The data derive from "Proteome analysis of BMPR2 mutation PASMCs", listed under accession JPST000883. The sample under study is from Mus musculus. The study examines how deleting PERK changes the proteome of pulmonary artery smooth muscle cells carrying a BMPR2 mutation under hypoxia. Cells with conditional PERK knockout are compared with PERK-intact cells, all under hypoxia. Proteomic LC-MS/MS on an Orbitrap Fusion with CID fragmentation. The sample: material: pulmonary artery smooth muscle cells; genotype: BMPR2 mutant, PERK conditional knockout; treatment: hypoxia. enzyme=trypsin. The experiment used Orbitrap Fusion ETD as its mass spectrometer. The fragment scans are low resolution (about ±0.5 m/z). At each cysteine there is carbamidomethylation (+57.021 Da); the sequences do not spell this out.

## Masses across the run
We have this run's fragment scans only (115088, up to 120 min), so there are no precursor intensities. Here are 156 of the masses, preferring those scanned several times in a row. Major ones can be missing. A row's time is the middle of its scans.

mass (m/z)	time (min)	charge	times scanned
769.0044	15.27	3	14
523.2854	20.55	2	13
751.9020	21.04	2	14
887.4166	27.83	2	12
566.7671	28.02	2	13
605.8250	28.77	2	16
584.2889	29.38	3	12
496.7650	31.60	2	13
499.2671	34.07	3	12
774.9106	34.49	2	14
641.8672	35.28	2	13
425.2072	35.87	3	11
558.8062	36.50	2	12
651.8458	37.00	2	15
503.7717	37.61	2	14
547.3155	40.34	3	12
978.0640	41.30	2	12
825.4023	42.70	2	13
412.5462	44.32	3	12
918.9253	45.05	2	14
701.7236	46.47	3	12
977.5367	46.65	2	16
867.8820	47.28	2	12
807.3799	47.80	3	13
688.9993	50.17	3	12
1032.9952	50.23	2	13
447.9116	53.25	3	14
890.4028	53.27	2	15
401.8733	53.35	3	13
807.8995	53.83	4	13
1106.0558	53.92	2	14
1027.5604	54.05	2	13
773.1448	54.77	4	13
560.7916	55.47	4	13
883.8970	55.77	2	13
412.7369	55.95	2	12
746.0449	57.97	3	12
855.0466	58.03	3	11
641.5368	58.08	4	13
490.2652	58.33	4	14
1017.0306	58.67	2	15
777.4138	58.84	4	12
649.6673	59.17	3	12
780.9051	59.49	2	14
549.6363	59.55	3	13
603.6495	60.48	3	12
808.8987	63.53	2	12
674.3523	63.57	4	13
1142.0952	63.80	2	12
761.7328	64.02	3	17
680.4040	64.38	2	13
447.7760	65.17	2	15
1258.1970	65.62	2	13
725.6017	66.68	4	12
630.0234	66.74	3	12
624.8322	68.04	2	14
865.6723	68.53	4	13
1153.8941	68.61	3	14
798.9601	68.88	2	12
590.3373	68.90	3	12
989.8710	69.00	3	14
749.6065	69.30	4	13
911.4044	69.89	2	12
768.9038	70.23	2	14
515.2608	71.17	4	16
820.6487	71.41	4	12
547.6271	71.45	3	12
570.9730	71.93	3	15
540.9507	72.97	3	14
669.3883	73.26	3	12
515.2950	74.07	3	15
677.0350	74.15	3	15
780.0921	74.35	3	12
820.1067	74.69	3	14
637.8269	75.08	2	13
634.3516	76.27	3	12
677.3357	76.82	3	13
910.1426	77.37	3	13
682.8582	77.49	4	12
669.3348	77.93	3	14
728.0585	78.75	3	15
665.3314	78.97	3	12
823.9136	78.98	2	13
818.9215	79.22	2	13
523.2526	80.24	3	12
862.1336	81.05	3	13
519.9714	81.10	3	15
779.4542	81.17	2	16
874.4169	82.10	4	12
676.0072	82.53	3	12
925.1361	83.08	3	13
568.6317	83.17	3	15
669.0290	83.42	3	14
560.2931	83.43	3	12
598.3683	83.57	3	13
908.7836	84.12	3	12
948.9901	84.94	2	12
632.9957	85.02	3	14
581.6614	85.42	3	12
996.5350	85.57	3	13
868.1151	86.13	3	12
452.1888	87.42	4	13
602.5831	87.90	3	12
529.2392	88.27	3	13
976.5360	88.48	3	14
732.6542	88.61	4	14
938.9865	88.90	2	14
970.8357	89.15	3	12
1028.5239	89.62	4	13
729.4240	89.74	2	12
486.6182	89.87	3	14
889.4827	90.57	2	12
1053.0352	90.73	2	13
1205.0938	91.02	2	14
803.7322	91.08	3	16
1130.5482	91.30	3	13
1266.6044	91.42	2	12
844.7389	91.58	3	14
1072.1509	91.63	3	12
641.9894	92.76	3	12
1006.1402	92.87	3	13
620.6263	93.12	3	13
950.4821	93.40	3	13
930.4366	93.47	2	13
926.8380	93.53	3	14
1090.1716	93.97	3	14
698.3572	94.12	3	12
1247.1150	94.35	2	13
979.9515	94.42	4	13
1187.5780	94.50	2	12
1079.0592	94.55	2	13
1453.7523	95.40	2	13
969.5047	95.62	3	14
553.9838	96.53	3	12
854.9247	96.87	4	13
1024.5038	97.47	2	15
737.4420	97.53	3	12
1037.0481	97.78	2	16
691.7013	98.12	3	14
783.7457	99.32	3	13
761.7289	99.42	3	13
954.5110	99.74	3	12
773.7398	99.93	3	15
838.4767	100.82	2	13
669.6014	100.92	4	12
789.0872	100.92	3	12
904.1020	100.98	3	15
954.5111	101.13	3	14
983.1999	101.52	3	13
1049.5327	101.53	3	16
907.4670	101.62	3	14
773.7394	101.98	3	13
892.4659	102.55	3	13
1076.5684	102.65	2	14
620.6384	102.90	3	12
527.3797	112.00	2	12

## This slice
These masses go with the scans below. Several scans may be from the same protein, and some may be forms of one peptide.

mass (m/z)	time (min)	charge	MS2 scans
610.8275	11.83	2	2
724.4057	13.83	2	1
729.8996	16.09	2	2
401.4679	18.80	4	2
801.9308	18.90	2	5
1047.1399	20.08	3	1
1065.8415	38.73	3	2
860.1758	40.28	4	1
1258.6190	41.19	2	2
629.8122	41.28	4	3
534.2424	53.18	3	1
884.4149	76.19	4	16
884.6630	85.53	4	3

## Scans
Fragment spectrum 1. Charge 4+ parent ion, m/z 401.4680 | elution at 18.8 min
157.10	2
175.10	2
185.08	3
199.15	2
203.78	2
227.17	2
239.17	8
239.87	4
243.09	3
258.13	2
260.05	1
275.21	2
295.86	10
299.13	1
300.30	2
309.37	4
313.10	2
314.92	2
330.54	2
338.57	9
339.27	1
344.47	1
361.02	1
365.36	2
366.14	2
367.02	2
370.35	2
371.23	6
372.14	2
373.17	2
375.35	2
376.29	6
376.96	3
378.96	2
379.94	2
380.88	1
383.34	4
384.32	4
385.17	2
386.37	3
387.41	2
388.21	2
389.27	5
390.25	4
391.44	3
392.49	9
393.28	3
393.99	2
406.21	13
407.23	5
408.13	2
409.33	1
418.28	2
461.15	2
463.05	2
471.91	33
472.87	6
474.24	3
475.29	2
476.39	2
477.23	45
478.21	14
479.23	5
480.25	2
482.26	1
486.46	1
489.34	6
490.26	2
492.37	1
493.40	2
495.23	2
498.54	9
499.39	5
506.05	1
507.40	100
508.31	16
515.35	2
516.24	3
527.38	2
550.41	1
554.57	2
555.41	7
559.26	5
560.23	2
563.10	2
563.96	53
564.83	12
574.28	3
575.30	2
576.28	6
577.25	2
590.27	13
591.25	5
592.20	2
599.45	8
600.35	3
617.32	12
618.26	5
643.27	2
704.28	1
Identified fragments: 275.21 (y2), 406.21 (y3), 477.23 (y4), 239.17 (y4^2), 590.27 (y5), 295.86 (y5^2), 371.23 (b3), 471.91 (b8^2), 507.40 (b9^2), 338.57 (b9^3), 563.96 (b10^2), 498.54 (b9-H2O^2), 478.21 (y4 M+1), 591.25 (y5 M+1)
Top candidate: KLEKAENEALAMQK
Reliability: confident
Next best: -

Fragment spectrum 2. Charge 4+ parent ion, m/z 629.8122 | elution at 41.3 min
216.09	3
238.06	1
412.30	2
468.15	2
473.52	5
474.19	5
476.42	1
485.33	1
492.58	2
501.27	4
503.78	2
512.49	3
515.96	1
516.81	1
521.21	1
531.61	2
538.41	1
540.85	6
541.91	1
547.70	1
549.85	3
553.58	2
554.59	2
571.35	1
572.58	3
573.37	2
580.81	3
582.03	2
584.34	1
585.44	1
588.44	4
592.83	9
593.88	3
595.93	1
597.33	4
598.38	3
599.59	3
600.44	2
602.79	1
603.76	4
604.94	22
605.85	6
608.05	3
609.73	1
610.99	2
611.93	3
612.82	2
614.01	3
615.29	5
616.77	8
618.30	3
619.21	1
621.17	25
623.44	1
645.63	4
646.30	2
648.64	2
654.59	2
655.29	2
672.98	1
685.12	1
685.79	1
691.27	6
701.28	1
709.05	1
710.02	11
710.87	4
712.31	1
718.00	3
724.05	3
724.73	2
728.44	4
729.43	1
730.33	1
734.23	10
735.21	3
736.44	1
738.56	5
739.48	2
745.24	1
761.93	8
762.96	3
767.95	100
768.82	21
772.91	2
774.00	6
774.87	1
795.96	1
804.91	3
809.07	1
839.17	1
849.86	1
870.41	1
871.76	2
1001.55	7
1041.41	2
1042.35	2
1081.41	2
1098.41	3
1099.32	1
Identified fragments: 604.94 (y11^2), 710.02 (y13^2), 738.56 (y14^2), 774.00 (y15^2), 734.23 (y20^3), 767.95 (y21^3), 216.09 (b2), 1098.41 (b10), 616.77 (b17^3), 1099.32 (b10 M+1)
Top candidate: SQTEEHEEAGPLPTKVNLAHSEI
Reliability: confident
Next best: -

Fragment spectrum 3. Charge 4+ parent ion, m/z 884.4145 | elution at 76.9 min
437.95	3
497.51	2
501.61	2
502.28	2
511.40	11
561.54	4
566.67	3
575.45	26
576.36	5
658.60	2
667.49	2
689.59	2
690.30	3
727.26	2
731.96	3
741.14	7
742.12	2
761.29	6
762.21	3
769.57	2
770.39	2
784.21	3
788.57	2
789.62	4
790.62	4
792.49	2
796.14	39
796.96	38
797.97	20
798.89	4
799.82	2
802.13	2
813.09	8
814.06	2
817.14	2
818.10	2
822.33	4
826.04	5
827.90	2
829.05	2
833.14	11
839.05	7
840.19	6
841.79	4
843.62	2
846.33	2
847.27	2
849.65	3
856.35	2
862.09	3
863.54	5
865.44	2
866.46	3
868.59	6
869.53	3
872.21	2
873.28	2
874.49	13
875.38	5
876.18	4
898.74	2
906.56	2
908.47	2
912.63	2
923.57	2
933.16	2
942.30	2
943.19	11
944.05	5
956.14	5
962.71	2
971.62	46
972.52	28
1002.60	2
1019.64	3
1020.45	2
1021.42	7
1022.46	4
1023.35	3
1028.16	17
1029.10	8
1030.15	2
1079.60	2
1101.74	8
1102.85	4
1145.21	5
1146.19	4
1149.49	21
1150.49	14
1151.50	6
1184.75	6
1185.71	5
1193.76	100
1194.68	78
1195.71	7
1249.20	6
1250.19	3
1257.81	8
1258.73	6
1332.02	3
Identified fragments: 943.19 (y16^2), 971.62 (y17^2), 1028.16 (y18^2), 1101.74 (y19^2), 1193.76 (y21^2), 796.14 (y21^3), 1257.81 (y22^2), 690.30 (b5), 761.29 (b6), 874.49 (b7), 1021.42 (b8), 511.40 (b8^2), 1149.49 (b9), 575.45 (b9^2), 762.21 (b6 M+1), 875.38 (b7 M+1), 1022.46 (b8 M+1), 1150.49 (b9 M+1)
Top candidate: FRCPEALFQPSFLGMESCGIHETTFNSIMK
Reliability: confident
Next best: -

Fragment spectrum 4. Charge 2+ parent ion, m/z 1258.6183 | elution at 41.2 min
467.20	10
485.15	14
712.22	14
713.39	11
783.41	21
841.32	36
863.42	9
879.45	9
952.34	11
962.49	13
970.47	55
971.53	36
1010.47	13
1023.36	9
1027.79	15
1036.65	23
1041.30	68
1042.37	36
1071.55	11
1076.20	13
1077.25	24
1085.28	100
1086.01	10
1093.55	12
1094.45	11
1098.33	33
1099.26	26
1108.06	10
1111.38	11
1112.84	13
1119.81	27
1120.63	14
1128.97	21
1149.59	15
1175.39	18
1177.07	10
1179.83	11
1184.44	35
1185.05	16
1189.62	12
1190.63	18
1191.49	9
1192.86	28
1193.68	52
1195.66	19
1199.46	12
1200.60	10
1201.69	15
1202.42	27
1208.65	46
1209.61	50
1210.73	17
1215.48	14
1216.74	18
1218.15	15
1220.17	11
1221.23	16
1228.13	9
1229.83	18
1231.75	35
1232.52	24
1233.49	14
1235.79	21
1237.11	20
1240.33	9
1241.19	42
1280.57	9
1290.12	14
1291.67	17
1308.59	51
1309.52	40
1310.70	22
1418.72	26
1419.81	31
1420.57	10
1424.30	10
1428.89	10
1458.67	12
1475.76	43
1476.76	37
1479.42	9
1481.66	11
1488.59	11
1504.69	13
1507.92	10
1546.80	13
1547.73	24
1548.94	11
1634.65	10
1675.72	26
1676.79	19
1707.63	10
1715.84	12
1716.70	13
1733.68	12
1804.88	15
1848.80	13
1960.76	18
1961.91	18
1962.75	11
Identified fragments: 485.15 (y4), 783.41 (y7), 1010.47 (y9), 1208.65 (y11), 1418.72 (y13), 1475.76 (y14), 1546.80 (y15), 1675.72 (y16), 1804.88 (y17), 712.22 (b6), 841.32 (b7), 970.47 (b8), 1041.30 (b9), 1098.33 (b10), 1308.59 (b12), 1634.65 (b15), 1733.68 (b16), 1960.76 (b18), 1085.28 (b20^2), 467.20 (y4-H2O), 1093.55 (y10-H2O), 1190.63 (y11-H2O), 952.34 (b8-H2O), 1023.36 (b9-H2O), 1488.59 (b14-H2O), 1715.84 (b16-H2O), 971.53 (b8 M+1), 1042.37 (b9 M+1), 1099.26 (b10 M+1), 1191.49 (y11-H2O M+1), 1309.52 (b12 M+1), 1476.76 (y14 M+1), 1676.79 (y16 M+1), 1961.91 (b18 M+1)
Top candidate: SQTEEHEEAGPLPTKVNLAHSEI
Reliability: confident
Next best: -

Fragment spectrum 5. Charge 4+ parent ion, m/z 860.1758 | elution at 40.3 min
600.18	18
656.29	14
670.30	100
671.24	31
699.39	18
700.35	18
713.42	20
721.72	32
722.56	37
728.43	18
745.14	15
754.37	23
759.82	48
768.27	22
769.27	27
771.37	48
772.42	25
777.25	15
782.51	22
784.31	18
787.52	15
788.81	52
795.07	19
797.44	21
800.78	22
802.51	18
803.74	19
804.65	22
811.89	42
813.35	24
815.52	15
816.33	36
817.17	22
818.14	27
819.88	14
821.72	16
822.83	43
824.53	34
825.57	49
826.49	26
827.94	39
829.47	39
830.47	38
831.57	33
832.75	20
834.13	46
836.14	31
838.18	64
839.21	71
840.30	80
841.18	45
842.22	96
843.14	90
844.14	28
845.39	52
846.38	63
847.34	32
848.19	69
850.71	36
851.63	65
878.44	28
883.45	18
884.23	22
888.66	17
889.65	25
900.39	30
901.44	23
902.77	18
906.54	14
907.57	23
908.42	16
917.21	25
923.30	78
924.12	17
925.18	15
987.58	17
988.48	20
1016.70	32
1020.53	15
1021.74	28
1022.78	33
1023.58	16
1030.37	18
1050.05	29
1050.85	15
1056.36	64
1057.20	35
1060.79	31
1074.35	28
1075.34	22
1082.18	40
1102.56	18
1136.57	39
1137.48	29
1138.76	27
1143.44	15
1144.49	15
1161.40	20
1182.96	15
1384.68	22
Identified fragments: 670.30 (y6), 771.37 (y7), 900.39 (y8), 987.58 (y9), 1074.35 (y10), 1161.40 (y11), 845.39 (y16^2), 1021.74 (y20^2), 1082.18 (b20^2), 1138.76 (b21^2 or b10), 671.24 (y6 M+1), 772.42 (y7 M+1), 1075.34 (y10 M+1)
Top candidate: LKVSWENPSPEKPSAPESAQLSSSETPEATPR via the M+1 peak
Reliability: tentative
Next best: LKVSWEN(+0.98)PSPEKPSAPESAQLSSSETPEATPR (doubtful); LKVSWENPSPEKPSAPESAQ(+0.98)LSSSETPEATPR (doubtful)

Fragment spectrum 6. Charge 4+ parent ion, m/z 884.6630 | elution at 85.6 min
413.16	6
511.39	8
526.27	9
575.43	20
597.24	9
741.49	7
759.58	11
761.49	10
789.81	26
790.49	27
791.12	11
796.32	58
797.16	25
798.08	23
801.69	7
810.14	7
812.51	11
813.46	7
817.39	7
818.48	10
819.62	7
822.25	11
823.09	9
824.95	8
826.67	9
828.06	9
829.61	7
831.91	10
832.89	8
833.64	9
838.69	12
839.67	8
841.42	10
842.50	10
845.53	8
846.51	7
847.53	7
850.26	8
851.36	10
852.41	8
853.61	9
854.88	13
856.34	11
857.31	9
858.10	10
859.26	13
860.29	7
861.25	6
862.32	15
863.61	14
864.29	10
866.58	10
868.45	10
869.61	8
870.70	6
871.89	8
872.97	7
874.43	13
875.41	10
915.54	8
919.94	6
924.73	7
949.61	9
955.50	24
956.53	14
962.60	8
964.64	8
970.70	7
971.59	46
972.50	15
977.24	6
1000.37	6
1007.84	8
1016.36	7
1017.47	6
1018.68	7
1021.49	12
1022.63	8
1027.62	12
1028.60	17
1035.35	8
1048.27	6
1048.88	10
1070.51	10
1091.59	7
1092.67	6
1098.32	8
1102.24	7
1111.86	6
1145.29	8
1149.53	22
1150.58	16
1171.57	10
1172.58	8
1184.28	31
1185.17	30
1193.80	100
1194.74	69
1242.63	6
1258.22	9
Identified fragments: 1070.51 (y9), 971.59 (y17^2), 1145.29 (y20^2), 1193.80 (y21^2), 796.32 (y21^3), 761.49 (b6), 874.43 (b7), 1021.49 (b8), 1149.53 (b9), 856.34 (b7-H2O), 575.43 (b9^2 or y5-NH3), 1022.63 (b8 M+1), 1150.58 (b9 M+1)
Top candidate: FRCPEALFQPSFLGMESCGIHETTFNSIMK via the M+1 peak
Reliability: tentative
Next best: FRCPEALFQPSFLGMESCGIHETTFN(+0.98)SIMK (doubtful); FRCPEALFQ(+0.98)PSFLGMESCGIHETTFNSIMK (doubtful)

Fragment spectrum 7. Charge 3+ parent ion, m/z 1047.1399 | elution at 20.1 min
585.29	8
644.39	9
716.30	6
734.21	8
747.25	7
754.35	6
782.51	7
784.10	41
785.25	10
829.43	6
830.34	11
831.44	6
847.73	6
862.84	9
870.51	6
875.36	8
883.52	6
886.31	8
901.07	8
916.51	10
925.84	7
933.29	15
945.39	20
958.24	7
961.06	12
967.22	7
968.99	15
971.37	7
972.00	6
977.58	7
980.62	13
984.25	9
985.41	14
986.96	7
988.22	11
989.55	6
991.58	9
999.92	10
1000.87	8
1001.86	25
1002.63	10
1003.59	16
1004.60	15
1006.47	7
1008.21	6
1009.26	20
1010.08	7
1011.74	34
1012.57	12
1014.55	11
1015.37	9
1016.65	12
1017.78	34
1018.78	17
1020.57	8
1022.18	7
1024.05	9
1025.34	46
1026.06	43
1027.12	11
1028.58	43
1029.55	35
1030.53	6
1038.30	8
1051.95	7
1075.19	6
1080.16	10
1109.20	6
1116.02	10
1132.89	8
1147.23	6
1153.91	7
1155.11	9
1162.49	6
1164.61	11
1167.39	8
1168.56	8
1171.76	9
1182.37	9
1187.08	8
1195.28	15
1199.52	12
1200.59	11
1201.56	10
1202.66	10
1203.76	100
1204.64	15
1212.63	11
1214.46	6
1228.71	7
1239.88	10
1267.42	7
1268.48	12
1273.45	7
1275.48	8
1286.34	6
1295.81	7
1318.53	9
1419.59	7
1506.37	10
Identified fragments: 784.10 (y14^2), 1025.34 (y20^2), 1075.19 (y21^2), 1155.11 (y22^2), 1203.76 (y23^2), 734.21 (b7), 1212.63 (b24^2)
Top candidate: MEEESGAPCVPSGNGAPGPKGEERPTQNEK
Reliability: fairly confident
Next best: -

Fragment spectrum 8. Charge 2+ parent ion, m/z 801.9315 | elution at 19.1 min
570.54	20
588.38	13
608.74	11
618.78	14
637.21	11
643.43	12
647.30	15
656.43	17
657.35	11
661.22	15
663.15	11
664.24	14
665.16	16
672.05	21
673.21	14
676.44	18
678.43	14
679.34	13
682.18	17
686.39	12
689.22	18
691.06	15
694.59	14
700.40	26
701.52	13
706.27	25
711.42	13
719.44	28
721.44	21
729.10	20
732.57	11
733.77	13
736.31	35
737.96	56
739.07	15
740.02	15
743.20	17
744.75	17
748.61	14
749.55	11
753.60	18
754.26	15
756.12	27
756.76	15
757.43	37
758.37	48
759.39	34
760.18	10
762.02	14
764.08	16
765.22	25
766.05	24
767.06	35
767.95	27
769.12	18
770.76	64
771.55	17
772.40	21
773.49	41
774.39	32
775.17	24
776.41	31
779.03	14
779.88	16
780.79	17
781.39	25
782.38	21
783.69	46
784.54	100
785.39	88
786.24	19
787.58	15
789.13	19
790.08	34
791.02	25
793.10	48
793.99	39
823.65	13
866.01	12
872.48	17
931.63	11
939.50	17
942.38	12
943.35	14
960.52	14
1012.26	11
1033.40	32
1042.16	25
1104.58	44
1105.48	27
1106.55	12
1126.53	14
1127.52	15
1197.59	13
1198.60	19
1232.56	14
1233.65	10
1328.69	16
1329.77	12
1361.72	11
Identified fragments: 661.22 (y6), 790.08 (y7), 1033.40 (y9), 1104.58 (y10), 1232.56 (y11), 1361.72 (y12), 737.96 (y13^2), 942.38 (b8), 1126.53 (b10), 1197.59 (b11), 1328.69 (b12), 793.10 (precursor-H2O^2), 1105.48 (y10 M+1), 1233.65 (y11 M+1), 1329.77 (b12 M+1)
Top candidate: KLEKAENEALAMQK
Reliability: confident
Next best: -

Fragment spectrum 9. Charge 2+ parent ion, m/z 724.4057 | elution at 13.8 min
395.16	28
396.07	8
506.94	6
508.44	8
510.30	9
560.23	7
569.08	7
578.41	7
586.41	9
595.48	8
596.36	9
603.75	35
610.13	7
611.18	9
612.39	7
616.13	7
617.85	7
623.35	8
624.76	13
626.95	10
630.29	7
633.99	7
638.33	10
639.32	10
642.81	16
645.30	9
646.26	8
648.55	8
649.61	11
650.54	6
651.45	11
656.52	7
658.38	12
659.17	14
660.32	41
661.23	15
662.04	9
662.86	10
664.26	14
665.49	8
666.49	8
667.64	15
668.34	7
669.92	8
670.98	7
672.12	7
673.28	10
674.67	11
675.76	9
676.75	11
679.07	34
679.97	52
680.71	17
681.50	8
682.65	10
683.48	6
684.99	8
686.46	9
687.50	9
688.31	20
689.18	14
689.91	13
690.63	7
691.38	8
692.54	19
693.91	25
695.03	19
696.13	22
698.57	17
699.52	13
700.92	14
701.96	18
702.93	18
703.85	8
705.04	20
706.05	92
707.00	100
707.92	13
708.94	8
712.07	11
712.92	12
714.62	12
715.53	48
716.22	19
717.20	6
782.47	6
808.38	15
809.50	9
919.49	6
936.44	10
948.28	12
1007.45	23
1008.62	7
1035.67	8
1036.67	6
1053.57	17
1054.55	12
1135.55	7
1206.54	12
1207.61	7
Identified fragments: 395.16 (y3), 510.30 (y4), 638.33 (y5), 808.38 (y7), 936.44 (y8), 1007.45 (y9), 1135.55 (y10), 1206.54 (y11), 603.75 (y11^2), 660.32 (y12^2), 1053.57 (b10), 919.49 (y8-NH3), 623.35 (b6-NH3), 782.47 (a8), 715.53 (precursor-H2O^2), 396.07 (y3 M+1), 809.50 (y7 M+1), 1008.62 (y9 M+1), 1054.55 (b10 M+1), 1207.61 (y11 M+1)
Top candidate: KIAQAQGLKDGYR
Reliability: confident
Next best: -

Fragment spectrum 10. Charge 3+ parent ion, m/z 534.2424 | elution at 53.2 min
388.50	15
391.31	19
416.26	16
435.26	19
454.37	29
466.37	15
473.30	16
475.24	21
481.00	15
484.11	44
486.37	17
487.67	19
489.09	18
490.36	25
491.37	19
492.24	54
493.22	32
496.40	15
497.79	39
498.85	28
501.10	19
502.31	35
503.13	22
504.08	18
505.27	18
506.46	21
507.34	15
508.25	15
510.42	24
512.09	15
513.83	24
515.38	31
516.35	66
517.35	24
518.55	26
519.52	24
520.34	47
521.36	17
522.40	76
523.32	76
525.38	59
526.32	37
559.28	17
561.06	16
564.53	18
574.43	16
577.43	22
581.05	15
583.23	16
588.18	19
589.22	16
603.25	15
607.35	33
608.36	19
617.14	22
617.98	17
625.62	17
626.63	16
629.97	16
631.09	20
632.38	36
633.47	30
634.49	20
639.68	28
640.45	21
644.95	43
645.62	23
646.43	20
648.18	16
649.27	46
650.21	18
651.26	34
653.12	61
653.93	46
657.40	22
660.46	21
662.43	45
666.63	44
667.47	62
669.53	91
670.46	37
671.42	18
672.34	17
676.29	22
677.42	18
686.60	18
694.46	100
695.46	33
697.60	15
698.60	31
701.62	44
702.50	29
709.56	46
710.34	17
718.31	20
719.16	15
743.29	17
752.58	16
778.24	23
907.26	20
Identified fragments: 435.26 (y3), 492.24 (y4), 607.35 (y5), 694.46 (y6), 662.43 (y11^2), 391.31 (b3), 520.34 (b4), 649.27 (b5), 778.24 (b6), 907.26 (b7), 454.37 (b7^2), 497.79 (b8^2), 657.40 (b11^2), 521.36 (b4 M+1), 650.21 (b5 M+1), 695.46 (y6 M+1)
Top candidate: NYLEEEESDGFLR
Reliability: confident
Next best: -

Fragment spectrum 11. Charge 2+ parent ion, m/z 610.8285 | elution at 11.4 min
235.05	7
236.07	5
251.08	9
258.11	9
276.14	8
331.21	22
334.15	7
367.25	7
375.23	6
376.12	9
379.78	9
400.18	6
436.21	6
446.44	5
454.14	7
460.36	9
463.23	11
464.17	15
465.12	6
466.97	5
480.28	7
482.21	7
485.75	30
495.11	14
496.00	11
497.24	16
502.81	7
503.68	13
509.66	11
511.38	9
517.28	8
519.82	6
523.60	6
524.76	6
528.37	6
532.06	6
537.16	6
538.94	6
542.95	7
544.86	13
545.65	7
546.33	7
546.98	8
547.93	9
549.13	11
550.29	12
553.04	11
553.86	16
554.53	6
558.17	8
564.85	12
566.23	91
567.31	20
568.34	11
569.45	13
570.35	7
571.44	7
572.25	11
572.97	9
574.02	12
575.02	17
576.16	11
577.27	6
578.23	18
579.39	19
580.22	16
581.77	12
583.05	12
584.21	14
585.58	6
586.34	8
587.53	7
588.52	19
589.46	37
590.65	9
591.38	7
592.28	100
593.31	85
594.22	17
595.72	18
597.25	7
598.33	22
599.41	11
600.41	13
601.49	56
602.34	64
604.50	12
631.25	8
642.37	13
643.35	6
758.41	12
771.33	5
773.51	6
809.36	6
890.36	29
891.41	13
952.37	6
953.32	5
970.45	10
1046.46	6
Identified fragments: 331.21 (y3), 758.41 (y7), 970.45 (y9), 485.75 (y9^2), 251.08 (b2), 463.23 (b4), 890.36 (b8), 1046.46 (b10), 528.37 (y5-NH3), 601.49 (precursor-H2O^2), 891.41 (b8 M+1)
Top candidate: IHPDGRVDGVR
Reliability: confident
Next best: -

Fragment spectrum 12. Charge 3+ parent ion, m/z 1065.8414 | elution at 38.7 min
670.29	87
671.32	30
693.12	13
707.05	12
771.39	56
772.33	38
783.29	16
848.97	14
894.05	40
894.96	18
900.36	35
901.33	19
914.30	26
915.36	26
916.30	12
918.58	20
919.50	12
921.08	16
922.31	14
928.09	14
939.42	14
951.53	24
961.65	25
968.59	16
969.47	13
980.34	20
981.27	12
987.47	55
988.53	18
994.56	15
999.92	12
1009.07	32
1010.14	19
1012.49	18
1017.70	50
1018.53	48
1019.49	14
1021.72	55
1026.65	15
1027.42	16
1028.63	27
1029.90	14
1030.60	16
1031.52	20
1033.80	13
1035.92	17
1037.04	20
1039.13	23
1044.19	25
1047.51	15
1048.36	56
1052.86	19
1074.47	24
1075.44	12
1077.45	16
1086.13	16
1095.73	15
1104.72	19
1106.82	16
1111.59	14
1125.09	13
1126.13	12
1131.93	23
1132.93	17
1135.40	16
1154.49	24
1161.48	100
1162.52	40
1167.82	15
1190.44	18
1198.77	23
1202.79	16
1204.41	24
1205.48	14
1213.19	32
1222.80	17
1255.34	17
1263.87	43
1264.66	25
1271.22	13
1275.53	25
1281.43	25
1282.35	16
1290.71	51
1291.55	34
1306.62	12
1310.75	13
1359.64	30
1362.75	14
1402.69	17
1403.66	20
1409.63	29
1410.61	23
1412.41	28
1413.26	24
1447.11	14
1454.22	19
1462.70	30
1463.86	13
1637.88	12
Identified fragments: 670.29 (y6), 771.39 (y7), 900.36 (y8), 987.47 (y9), 1074.47 (y10), 1161.48 (y11), 1402.69 (y13), 894.05 (y17^2), 1021.72 (y20^2), 1198.77 (y23^2), 1290.71 (y25^2), 1154.49 (b10), 1409.63 (b13), 961.65 (b18^2), 1017.70 (b19^2), 1213.19 (b23^2), 1263.87 (b24^2), 1462.70 (b28^2), 783.29 (b7-NH3), 1009.07 (b19-H2O^2), 1412.41 (y27^2 or b27^2), 671.32 (y6 M+1), 901.33 (y8 M+1), 988.53 (y9 M+1), 1075.44 (y10 M+1), 1162.52 (y11 M+1), 1410.61 (b13 M+1)
Top candidate: VSWENPSPEKPSAPESAQLSSSETPEATPR
Reliability: confident
Next best: -

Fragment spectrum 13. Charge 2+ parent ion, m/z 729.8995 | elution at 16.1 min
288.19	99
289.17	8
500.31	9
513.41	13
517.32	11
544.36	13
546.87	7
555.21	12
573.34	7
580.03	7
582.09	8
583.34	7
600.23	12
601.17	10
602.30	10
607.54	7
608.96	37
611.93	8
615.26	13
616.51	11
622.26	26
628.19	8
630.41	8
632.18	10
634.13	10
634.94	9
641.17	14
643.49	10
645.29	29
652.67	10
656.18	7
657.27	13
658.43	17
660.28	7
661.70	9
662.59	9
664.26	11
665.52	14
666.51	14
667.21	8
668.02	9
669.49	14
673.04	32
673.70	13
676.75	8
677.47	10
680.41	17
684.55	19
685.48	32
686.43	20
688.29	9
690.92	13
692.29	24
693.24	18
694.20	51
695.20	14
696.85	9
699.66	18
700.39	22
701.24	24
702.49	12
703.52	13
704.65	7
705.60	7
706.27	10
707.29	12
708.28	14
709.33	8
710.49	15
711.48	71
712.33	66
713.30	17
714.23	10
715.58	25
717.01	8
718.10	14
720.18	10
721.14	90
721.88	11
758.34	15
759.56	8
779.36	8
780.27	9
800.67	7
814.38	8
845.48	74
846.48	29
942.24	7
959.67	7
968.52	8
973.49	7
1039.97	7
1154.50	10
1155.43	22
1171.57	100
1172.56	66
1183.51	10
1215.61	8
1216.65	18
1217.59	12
Identified fragments: 288.19 (y2), 517.32 (y4), 645.29 (y5), 758.34 (y6), 845.48 (y7), 973.49 (y8), 544.36 (y9^2), 1216.65 (y10), 608.96 (y10^2), 701.24 (b6), 814.38 (b7), 1171.57 (b10), 721.14 (precursor-H2O^2), 846.48 (y7 M+1), 1172.56 (b10 M+1), 1217.59 (y10 M+1)
Top candidate: LEENKSLKNDLR
Reliability: confident
Next best: -

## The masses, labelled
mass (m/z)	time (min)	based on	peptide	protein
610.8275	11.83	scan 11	IHPDGRVDGVR	Fgf2
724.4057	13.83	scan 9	KIAQAQGLKDGYR	Hint2
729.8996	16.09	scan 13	LEENKSLKNDLR	Bcap31
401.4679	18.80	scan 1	KLEKAENEALAMQK	Bcap31
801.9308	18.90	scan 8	KLEKAENEALAMQK	Bcap31
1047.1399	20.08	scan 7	MEEESGAPCVPSGNGAPGPKGEERPTQNEK	Hnrnpm
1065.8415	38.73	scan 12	VSWENPSPEKPSAPESAQLSSSETPEATPR	Plekho2
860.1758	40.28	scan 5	LKVSWENPSPEKPSAPESAQLSSSETPEATPR via the M+1 peak (only a guess)	Plekho2, if the peptide is right
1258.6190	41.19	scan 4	SQTEEHEEAGPLPTKVNLAHSEI	Tmem59
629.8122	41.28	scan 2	SQTEEHEEAGPLPTKVNLAHSEI	Tmem59
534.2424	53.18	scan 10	NYLEEEESDGFLR	Tmem59
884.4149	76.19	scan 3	FRCPEALFQPSFLGMESCGIHETTFNSIMK	Actg1 (or a close relative)
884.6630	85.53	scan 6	FRCPEALFQPSFLGMESCGIHETTFNSIMK via the M+1 peak (only a guess)	Actg1 (or a close relative), if the peptide is right

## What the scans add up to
- Scans 1, 8 and 13: 2 peptides of B-cell receptor-associated protein 31 (Bcap31, Q61335). These scans cover residues 177-188 and 200-213 of its 245 residues.
- Scans 2, 4 and 10: 2 peptides of Transmembrane protein 59 (Tmem59, Q9QY73). These scans cover residues 220-232 and 301-323 of its 323 residues.